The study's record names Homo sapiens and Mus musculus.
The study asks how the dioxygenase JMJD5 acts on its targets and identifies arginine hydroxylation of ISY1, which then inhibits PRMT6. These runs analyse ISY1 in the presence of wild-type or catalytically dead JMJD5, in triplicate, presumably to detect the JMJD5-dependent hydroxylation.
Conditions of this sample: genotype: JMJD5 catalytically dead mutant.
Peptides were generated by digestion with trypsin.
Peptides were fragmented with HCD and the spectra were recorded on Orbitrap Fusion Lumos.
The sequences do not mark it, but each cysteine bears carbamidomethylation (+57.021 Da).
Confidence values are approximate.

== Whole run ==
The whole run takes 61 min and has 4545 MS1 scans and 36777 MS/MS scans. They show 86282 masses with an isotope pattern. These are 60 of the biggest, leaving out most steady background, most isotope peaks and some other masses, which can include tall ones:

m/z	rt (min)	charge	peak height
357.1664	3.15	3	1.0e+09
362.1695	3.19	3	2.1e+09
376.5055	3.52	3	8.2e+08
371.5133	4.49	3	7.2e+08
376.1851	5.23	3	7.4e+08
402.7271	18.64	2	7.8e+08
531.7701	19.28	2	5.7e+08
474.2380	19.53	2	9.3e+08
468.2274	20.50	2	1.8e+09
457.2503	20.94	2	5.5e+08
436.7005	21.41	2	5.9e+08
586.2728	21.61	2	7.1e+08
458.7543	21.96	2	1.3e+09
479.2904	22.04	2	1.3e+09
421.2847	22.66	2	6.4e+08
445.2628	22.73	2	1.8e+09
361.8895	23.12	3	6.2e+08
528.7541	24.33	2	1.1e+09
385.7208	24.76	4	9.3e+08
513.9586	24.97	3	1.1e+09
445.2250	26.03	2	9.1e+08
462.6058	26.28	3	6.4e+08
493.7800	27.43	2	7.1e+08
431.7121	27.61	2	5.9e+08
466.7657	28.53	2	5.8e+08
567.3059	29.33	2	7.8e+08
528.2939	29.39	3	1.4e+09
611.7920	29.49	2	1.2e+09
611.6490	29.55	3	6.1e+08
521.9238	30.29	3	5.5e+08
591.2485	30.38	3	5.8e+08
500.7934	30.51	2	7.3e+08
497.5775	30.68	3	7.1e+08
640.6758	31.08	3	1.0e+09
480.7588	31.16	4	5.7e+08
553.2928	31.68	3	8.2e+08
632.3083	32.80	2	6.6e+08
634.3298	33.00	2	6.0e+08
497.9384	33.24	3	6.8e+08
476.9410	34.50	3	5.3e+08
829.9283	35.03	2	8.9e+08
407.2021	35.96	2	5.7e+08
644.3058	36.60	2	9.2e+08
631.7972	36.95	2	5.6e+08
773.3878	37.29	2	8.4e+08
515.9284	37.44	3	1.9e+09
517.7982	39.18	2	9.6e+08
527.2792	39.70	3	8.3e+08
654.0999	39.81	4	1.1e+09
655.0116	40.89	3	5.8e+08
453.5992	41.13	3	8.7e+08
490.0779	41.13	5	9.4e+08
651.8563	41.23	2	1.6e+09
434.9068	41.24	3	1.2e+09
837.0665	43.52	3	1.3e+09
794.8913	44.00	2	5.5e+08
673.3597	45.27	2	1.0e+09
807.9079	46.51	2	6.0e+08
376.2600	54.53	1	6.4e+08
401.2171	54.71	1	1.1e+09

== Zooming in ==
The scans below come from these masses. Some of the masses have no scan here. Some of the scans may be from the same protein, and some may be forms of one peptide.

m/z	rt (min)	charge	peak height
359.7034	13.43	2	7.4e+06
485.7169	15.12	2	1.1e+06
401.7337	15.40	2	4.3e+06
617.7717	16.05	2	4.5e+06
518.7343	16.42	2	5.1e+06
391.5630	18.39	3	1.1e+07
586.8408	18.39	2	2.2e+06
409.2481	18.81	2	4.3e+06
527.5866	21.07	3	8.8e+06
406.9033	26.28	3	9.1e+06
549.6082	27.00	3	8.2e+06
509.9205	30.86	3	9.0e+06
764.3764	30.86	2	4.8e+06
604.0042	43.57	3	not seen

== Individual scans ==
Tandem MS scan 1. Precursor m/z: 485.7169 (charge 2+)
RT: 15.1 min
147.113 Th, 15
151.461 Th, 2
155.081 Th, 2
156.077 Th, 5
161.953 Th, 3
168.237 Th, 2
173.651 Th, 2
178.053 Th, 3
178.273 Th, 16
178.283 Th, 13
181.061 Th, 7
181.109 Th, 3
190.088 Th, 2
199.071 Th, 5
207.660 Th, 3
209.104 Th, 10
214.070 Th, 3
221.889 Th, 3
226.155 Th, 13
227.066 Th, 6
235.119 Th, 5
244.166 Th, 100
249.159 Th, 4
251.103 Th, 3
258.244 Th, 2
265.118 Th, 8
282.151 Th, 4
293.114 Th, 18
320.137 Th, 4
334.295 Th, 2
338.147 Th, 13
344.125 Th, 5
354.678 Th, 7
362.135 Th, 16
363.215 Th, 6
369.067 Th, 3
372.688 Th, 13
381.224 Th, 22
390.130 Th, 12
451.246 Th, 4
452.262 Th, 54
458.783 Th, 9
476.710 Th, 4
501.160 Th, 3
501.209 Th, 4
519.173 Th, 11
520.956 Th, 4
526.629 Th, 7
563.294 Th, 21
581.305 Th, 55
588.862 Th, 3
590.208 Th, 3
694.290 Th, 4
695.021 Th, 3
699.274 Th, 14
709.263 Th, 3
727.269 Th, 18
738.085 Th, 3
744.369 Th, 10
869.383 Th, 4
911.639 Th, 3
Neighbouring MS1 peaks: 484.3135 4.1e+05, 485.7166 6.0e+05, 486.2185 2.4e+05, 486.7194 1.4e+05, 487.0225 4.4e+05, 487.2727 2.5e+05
Proposed sequence: (pyro)-QDYEAHPK
Assignment confidence: 99%
Protein: DNA polymerase kappa (POLK, Q9UBT6)
Annotation: 147.113: y1; 181.109: internal AH-CO; 199.071: a2; 209.104: internal AH; 226.155: y2-H2O; 227.066: b2; 235.119: internal HP; 244.166: y2; 265.118: internal YE-CO; 282.151: y5-H2O^2+; 293.114: internal YE; 320.137: internal EAH-H2O; 338.147: internal EAH; 362.135: a3; 363.215: y3-H2O; 372.688: y6^2+; 381.224: y3; 390.130: b3; 452.262: y4; 476.710: parent-H2O^2+; 501.160: b4-H2O; 501.209: internal YEAH; 519.173: b4; 563.294: y5-H2O; 581.305: y5; 590.208: b5; 699.274: a6; 709.263: b6-H2O; 727.269: b6; 744.369: y6

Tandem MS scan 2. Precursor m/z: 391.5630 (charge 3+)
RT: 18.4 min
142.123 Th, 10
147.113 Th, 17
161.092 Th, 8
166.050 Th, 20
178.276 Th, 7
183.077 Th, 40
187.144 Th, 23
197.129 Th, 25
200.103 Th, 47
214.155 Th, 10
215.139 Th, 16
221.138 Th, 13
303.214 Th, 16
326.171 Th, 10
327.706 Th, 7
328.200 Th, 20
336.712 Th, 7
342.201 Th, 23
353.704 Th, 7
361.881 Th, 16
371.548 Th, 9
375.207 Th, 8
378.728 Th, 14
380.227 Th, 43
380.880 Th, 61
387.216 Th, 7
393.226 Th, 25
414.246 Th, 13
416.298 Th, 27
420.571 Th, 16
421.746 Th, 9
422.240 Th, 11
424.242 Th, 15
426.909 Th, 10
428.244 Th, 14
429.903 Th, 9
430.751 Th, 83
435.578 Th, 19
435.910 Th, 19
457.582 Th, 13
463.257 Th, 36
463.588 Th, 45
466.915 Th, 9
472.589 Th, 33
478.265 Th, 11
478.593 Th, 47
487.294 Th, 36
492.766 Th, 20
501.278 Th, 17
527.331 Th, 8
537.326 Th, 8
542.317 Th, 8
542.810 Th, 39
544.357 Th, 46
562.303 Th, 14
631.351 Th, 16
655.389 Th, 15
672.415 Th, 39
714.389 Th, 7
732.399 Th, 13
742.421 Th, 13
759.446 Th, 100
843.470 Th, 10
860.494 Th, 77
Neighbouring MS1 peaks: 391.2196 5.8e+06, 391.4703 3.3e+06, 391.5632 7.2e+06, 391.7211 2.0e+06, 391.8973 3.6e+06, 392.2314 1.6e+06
Proposed sequence: AQITSQQLRK
Assignment confidence: 99%
Protein: DNA polymerase kappa (POLK, Q9UBT6)
Annotation: 147.113: y1; 183.077: b2-NH3; 187.144: internal IT-CO; 197.129: internal IT-H2O; 200.103: b2; 215.139: internal IT; 303.214: y2; 328.200: y5-NH3^2+; 336.712: y5^2+; 380.227: y6^2+; 416.298: y3; 421.746: y7-H2O^2+; 422.240: y7-NH3^2+; 430.751: y7^2+; 487.294: y8^2+; 527.331: y4-NH3; 542.317: y9-H2O^2+; 542.810: y9-NH3^2+; 544.357: y4; 655.389: y5-NH3; 672.415: y5; 742.421: y6-NH3; 759.446: y6; 843.470: y7-NH3; 860.494: y7

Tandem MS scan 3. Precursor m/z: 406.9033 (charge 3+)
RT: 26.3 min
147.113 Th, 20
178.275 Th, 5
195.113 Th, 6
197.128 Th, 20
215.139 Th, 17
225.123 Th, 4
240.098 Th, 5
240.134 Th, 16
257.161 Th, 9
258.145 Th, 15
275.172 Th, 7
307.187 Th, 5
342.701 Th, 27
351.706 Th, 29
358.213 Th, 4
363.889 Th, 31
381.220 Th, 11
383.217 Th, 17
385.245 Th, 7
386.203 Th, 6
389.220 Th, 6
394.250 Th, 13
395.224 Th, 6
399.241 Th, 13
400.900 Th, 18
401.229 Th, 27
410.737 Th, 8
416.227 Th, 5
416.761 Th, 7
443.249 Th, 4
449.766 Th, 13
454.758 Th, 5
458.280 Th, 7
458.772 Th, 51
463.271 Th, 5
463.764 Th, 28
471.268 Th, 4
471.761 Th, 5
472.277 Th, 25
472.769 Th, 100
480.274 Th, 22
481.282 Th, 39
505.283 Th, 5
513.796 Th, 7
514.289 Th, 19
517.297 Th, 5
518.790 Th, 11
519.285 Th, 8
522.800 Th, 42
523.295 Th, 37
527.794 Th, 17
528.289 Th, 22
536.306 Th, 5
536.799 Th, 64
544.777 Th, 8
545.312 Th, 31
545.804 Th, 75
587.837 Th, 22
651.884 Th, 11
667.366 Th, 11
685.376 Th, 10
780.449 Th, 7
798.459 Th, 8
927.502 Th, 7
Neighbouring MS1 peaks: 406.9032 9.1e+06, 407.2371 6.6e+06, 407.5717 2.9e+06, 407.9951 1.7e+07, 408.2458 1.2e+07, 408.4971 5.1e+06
Proposed sequence: EIRFRIEQK
Assignment confidence: 99%
Protein: DNA polymerase kappa (POLK, Q9UBT6)
Annotation: 147.113: y1; 215.139: a2; 225.123: b2-H2O; 257.161: y2-H2O; 258.145: y2-NH3; 275.172: y2; 342.701: b5-H2O^2+; 351.706: b5^2+; 363.889: y8^3+; 386.203: y3-H2O; 400.900: parent-H2O^3+; 401.229: parent-NH3^3+; 410.737: y6^2+; 463.764: b7-H2O^2+; 472.769: b7^2+; 480.274: y7-NH3^2+; 517.297: y4; 527.794: b8-H2O^2+; 528.289: b4-H2O; 536.799: b8^2+; 685.376: b5-NH3; 798.459: b6-NH3; 927.502: b7-NH3

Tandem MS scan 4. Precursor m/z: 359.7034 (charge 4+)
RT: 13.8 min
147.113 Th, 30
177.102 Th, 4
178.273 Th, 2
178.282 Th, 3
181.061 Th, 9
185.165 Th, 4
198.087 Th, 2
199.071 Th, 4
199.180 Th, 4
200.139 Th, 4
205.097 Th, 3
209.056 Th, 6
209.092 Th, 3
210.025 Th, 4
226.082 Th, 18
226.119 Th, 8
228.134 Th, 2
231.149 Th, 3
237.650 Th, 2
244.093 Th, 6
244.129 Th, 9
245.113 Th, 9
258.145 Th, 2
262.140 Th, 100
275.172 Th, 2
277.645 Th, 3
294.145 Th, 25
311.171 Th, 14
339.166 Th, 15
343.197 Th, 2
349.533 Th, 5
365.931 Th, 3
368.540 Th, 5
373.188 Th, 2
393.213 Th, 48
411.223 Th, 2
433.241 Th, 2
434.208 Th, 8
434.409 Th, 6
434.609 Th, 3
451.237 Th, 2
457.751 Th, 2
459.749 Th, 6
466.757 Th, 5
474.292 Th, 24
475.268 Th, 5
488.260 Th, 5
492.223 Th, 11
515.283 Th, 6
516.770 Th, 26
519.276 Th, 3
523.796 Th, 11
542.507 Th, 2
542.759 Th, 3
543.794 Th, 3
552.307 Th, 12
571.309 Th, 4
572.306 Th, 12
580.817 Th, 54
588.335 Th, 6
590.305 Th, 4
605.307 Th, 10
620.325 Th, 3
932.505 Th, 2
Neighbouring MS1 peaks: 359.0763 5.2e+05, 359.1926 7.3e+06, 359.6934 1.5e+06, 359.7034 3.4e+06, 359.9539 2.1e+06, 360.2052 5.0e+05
Proposed sequence: no confident match

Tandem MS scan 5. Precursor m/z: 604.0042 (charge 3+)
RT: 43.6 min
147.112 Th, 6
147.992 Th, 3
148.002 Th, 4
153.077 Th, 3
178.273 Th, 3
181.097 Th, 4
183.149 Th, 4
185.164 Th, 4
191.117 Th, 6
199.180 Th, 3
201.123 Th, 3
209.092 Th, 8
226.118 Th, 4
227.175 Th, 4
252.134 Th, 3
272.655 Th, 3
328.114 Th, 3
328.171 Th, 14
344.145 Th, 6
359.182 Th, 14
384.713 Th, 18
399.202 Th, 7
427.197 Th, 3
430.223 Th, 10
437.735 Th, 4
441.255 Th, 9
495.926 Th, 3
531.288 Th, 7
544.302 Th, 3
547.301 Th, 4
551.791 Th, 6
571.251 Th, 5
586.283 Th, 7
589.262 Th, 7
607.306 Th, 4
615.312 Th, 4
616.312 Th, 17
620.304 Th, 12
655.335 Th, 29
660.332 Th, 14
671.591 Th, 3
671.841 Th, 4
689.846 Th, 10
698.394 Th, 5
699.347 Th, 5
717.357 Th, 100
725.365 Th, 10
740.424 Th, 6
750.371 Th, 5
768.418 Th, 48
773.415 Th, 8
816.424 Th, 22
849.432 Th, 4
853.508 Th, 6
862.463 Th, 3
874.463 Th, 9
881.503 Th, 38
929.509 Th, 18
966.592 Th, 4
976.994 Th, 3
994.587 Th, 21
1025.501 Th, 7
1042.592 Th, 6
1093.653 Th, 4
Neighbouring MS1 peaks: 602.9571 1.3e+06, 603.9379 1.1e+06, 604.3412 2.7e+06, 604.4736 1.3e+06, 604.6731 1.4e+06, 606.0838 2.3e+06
Proposed sequence: RLCPQLIIVPPNFDK
Assignment confidence: 99%
Protein: DNA polymerase kappa (POLK, Q9UBT6)
Annotation: 147.112: y1; 199.180: internal LI-CO; 226.118: internal PQ; 227.175: internal LI; 328.171: b5^2+; 359.182: y6^2+; 384.713: b6^2+; 430.223: b3; 441.255: b7^2+; 571.251: internal PPNFD; 620.304: y5; 655.335: b5; 699.347: y6-H2O; 717.357: y6; 740.424: a6; 768.418: b6; 816.424: y7; 853.508: a7; 881.503: b7; 929.509: y8; 966.592: a8; 994.587: b8; 1042.592: y9; 1093.653: b9

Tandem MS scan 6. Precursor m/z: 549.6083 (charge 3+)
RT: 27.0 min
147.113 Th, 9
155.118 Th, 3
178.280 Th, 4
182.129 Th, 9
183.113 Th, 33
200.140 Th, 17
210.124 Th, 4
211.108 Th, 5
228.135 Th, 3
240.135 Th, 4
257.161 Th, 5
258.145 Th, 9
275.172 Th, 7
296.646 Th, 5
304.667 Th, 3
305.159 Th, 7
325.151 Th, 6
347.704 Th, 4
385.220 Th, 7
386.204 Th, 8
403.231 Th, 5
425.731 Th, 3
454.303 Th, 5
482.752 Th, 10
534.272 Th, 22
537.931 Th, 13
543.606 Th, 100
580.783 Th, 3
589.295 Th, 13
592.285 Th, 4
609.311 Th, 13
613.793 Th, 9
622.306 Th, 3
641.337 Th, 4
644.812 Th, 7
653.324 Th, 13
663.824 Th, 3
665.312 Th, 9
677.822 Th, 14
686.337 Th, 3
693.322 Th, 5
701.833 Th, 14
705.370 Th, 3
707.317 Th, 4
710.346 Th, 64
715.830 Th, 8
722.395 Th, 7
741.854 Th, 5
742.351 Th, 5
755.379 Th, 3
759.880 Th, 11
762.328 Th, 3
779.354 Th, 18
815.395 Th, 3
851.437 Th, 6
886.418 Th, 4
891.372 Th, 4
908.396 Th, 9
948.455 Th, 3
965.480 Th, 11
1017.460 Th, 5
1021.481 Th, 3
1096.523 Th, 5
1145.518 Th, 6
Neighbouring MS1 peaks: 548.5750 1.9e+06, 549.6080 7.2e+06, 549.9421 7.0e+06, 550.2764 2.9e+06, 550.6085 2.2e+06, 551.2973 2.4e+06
Proposed sequence: QVNQRIENMMQQK
Assignment confidence: 99%
Protein: DNA polymerase kappa (POLK, Q9UBT6)
Annotation: 147.113: y1; 200.140: a2; 210.124: b2-H2O; 211.108: b2-NH3; 228.135: b2; 257.161: y2-H2O; 258.145: y2-NH3; 275.172: y2; 304.667: b5-H2O^2+; 305.159: b5-NH3^2+; 325.151: b3-NH3; 385.220: y3-H2O; 386.204: y3-NH3; 403.231: y3; 425.731: b7-H2O^2+; 482.752: b8-H2O^2+; 534.272: y4; 543.606: parent-H2O^3+; 580.783: y9-NH3^2+; 589.295: y9^2+; 609.311: b5-NH3; 613.793: b10-H2O^2+; 644.812: y10-NH3^2+; 653.324: y10^2+; 665.312: y5; 677.822: b11-H2O^2+; 701.833: y11-NH3^2+; 710.346: y11^2+; 722.395: b6-NH3; 741.854: b12-H2O^2+; 742.351: b12-H2O^2+ isotope; 759.880: y12^2+; 762.328: y6-NH3; 779.354: y6; 851.437: b7-NH3; 891.372: y7-NH3; 908.396: y7; 965.480: b8-NH3; 1021.481: y8; 1096.523: b9-NH3

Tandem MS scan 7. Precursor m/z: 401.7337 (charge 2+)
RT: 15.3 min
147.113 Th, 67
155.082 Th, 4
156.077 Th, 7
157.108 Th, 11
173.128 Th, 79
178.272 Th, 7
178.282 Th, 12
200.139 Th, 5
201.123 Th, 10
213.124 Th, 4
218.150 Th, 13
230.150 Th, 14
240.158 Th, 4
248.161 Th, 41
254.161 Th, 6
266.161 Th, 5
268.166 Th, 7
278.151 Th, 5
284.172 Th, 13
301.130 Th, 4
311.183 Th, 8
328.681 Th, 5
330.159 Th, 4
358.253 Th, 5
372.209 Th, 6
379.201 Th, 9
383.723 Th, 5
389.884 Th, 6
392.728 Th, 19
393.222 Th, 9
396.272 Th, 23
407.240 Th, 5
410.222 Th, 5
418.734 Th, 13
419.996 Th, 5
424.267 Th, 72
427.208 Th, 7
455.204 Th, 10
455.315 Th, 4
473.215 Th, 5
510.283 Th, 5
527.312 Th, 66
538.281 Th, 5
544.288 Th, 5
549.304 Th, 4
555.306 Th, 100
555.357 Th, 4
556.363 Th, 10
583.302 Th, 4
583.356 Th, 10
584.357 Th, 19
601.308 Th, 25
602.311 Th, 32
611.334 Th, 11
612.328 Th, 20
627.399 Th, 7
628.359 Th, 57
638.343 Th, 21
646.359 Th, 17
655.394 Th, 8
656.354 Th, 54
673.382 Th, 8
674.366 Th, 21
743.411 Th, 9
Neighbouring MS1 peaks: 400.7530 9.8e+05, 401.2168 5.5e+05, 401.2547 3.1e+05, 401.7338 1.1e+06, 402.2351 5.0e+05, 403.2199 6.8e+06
Proposed sequence: RPGLMTK
Assignment confidence: 99%
Protein: DNA polymerase kappa (POLK, Q9UBT6)
Annotation: 147.113: y1; 155.082: internal PG; 230.150: y2-H2O; 248.161: y2; 254.161: b2; 268.166: internal PGL; 311.183: b3; 328.681: b6^2+; 379.201: y3; 392.728: parent-H2O^2+; 393.222: parent-NH3^2+; 396.272: a4; 407.240: b4-NH3; 424.267: b4; 527.312: a5; 538.281: b5-NH3; 549.304: y5; 555.306: b5; 628.359: a6; 638.343: b6-H2O; 646.359: y6; 656.354: b6

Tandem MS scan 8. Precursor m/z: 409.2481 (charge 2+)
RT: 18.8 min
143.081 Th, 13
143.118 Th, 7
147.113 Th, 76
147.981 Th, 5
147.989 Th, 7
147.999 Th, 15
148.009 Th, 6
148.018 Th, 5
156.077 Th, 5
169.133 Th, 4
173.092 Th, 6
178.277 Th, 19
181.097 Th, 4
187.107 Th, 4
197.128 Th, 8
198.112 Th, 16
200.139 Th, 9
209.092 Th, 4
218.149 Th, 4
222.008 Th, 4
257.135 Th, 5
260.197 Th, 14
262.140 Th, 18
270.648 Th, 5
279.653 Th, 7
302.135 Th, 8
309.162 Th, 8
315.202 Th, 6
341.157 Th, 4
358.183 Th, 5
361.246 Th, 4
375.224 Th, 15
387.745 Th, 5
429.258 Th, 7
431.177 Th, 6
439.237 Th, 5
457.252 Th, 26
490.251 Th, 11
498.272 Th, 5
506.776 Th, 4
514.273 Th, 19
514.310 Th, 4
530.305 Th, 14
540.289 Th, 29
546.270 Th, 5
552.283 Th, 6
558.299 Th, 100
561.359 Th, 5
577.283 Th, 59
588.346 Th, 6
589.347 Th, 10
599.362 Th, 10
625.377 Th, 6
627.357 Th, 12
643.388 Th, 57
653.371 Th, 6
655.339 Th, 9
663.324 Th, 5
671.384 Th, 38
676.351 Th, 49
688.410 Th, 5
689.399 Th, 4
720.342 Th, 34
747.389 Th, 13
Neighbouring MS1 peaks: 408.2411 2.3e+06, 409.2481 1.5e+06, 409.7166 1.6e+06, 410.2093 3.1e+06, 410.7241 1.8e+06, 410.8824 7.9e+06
Proposed sequence: (carb)-GRTVTIK
Assignment confidence: 70%
Next best: SNRVTLK (5%)
More than one peptide fits the precursor and some of the fragments.
Protein: DNA polymerase kappa (POLK, Q9UBT6), if the peptide is right
Annotation for the first candidate: 147.113: y1; 257.135: b2; 260.197: y2; 270.648: b5-H2O^2+; 279.653: b5^2+; 341.157: b3-NH3; 358.183: b3; 361.246: y3; 429.258: a4; 439.237: b4-H2O; 457.252: b4; 530.305: a5; 540.289: b5-H2O; 558.299: b5; 561.359: y5; 643.388: a6; 653.371: b6-H2O; 671.384: b6

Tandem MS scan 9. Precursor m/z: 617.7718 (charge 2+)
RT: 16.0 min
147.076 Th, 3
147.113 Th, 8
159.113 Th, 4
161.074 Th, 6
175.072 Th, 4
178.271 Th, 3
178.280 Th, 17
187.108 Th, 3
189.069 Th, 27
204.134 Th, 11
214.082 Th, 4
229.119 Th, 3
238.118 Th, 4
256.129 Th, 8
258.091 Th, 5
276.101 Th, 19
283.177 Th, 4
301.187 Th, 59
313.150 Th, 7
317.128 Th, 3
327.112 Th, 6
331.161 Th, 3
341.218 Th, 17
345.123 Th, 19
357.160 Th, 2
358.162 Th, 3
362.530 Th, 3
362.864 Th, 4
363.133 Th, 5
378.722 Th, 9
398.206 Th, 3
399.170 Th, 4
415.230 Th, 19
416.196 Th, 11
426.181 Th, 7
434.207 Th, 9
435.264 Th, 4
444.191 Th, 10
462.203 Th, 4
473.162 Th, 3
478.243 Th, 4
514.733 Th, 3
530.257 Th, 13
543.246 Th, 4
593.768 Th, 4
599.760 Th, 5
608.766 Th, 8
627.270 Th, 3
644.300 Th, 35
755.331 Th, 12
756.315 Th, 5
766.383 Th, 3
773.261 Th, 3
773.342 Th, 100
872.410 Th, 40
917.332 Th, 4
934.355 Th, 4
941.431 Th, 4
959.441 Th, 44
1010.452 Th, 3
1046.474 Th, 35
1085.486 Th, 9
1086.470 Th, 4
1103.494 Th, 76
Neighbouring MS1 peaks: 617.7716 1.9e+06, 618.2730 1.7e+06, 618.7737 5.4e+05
Proposed sequence: MGSSVENDNPGK
Assignment confidence: 99%
Protein: DNA polymerase kappa (POLK, Q9UBT6)
Annotation: 147.076: internal SS-CO; 147.113: y1; 161.074: a2; 175.072: internal SS; 187.108: y2-NH3; 189.069: b2; 204.134: y2; 229.119: internal VE; 258.091: b3-H2O; 276.101: b3; 283.177: y3-H2O; 301.187: y3; 331.161: internal GSSV; 345.123: b4-H2O; 363.133: b4; 398.206: y4-NH3; 415.230: y4; 434.207: a5; 444.191: b5-H2O; 462.203: b5; 473.162: internal ENDN; 514.733: y10-H2O^2+; 530.257: y5; 543.246: y11-H2O^2+; 608.766: parent-H2O^2+; 627.270: y6-NH3; 644.300: y6; 755.331: y7-H2O; 756.315: y7-NH3; 773.342: y7; 872.410: y8; 917.332: b9-NH3; 934.355: b9; 941.431: y9-H2O; 959.441: y9; 1046.474: y10; 1085.486: y11-H2O; 1086.470: y11-NH3; 1103.494: y11

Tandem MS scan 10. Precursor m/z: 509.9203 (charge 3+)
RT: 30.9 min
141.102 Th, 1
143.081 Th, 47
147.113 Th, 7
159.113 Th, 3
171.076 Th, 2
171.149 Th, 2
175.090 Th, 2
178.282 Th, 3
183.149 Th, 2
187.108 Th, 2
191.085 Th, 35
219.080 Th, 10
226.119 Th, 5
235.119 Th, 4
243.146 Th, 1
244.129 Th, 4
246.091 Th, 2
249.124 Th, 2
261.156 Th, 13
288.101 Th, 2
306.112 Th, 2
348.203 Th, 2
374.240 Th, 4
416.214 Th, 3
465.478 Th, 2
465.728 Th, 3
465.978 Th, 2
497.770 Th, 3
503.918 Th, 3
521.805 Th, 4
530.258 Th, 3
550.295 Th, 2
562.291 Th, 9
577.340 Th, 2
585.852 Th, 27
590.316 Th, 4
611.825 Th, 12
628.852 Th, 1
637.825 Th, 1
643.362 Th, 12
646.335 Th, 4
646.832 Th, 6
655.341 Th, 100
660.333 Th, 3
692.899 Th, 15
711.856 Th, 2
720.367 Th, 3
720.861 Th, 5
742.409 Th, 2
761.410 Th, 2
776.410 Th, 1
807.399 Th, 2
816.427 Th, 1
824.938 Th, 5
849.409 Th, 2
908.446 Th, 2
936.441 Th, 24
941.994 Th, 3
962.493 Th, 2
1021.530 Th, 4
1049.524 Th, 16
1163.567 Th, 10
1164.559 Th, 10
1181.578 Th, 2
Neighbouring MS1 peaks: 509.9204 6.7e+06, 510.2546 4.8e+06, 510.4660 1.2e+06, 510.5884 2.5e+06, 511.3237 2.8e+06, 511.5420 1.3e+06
Proposed sequence: SMSVERTFSEINK
Assignment confidence: 99%
Protein: DNA polymerase kappa (POLK, Q9UBT6)
Annotation: 147.113: y1; 159.113: internal SV-CO; 187.108: internal SV; 191.085: a2; 219.080: b2; 243.146: y2-H2O; 244.129: y2-NH3; 249.124: internal TF; 261.156: y2; 288.101: b3-H2O; 306.112: b3; 374.240: y3; 497.770: y8^2+; 503.918: parent-H2O^3+; 562.291: y9^2+; 590.316: y5; 611.825: y10^2+; 646.335: y11-H2O^2+; 646.832: y11-NH3^2+; 655.341: y11^2+; 711.856: y12-H2O^2+; 720.861: y12^2+

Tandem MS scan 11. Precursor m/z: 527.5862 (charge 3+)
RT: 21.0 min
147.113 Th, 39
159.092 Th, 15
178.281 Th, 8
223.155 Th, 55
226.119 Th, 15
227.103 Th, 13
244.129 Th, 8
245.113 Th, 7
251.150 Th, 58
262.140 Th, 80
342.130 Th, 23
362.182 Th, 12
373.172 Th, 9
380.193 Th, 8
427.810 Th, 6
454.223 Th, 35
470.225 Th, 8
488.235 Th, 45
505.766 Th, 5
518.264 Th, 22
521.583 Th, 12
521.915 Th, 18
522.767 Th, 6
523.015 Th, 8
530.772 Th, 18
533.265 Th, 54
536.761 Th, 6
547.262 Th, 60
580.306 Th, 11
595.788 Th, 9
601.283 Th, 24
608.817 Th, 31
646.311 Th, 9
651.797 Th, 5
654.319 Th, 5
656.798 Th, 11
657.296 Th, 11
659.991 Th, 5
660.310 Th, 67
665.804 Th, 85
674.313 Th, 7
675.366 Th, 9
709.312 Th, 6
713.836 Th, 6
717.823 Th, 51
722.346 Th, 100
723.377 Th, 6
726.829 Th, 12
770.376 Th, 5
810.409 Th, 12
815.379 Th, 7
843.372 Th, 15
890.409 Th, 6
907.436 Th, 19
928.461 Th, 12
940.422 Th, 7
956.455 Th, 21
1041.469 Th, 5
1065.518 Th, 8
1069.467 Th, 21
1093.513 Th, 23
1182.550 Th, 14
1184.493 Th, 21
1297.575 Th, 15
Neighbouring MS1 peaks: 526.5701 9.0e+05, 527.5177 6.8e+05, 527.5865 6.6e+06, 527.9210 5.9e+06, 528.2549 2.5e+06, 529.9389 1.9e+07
Proposed sequence: HLEERQNWPEDK
Assignment confidence: 99%
Protein: DNA polymerase kappa (POLK, Q9UBT6)
Annotation: 147.113: y1; 159.092: imm. W; 223.155: a2; 227.103: internal PE; 244.129: y2-H2O; 245.113: y2-NH3; 251.150: b2; 262.140: y2; 342.130: internal PED; 362.182: b3-H2O; 373.172: y3-H2O; 380.193: b3; 454.223: b7^2+; 470.225: y4-H2O; 488.235: y4; 521.583: parent-H2O^3+; 521.915: parent-NH3^3+; 536.761: y8^2+; 547.262: b8^2+; 595.788: b9^2+; 601.283: y9^2+; 651.797: b10-NH3^2+; 656.798: y10-H2O^2+; 657.296: y10-H2O^2+ isotope; 660.310: b10^2+; 665.804: y10^2+; 674.313: y5; 709.312: b11-NH3^2+; 713.836: y11-NH3^2+; 717.823: b11^2+; 722.346: y11^2+; 890.409: b7-NH3; 907.436: b7; 1065.518: a8; 1093.513: b8

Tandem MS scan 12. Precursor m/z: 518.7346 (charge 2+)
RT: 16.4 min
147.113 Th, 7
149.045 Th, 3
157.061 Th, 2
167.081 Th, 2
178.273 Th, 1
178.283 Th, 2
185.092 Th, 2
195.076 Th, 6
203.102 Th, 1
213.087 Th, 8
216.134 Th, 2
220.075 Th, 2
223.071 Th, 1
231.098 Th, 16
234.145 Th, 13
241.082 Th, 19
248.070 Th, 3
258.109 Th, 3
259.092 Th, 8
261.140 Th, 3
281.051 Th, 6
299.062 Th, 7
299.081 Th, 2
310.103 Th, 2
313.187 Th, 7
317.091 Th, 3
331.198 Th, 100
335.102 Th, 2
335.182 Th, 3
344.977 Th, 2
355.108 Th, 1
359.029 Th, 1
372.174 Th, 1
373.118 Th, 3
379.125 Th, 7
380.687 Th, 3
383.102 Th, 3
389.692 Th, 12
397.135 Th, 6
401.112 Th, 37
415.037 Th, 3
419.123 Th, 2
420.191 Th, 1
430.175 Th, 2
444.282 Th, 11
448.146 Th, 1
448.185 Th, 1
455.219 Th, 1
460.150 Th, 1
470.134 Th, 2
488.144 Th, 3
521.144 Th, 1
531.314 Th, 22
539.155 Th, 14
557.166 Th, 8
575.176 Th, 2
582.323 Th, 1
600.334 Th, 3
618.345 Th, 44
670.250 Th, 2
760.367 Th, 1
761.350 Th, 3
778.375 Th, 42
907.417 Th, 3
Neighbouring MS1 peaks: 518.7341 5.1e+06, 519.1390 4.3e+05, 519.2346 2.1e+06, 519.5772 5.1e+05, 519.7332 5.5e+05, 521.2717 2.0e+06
Proposed sequence: EECSSLPSK
Assignment confidence: 99%
Protein: DNA polymerase kappa (POLK, Q9UBT6)
Annotation: 147.113: y1; 167.081: internal PS-H2O; 185.092: internal PS; 216.134: y2-H2O; 220.075: internal CS-CO; 231.098: a2; 234.145: y2; 241.082: b2-H2O; 248.070: internal CS; 259.092: b2; 313.187: y3-H2O; 317.091: internal CSS-H2O; 331.198: y3; 335.102: internal CSS; 380.687: y7-H2O^2+; 389.692: y7^2+; 401.112: b3-H2O; 419.123: b3; 444.282: y4; 448.185: internal CSSL; 488.144: b4-H2O; 531.314: y5; 575.176: b5-H2O; 600.334: y6-H2O; 618.345: y6; 760.367: y7-H2O; 761.350: y7-NH3; 778.375: y7; 907.417: y8

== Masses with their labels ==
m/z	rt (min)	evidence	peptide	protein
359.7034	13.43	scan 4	unknown	-
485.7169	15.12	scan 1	(pyro)-QDYEAHPK	POLK
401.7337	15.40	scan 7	RPGLMTK	POLK
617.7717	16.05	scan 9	MGSSVENDNPGK	POLK
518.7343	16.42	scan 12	EECSSLPSK	POLK
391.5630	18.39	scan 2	AQITSQQLRK	POLK
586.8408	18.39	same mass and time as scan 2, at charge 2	AQITSQQLRK	POLK
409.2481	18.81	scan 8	(carb)-GRTVTIK (uncertain)	POLK, if the peptide is right
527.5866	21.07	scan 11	HLEERQNWPEDK	POLK
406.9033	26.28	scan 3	EIRFRIEQK	POLK
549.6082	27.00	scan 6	QVNQRIENMMQQK	POLK
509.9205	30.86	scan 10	SMSVERTFSEINK	POLK
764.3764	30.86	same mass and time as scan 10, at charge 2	SMSVERTFSEINK	POLK
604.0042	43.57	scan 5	RLCPQLIIVPPNFDK	POLK

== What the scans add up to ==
- Scans 1, 2, 3, 5, 6, 7, 9, 10, 11 and 12: 10 peptides of DNA polymerase kappa (POLK, Q9UBT6). These scans cover residues 59-81, 159-173, 207-218, 225-236, 296-304, 415-427, 684-691, 726-734 and 843-849 of its 870 residues. Scan 8 may belong here too.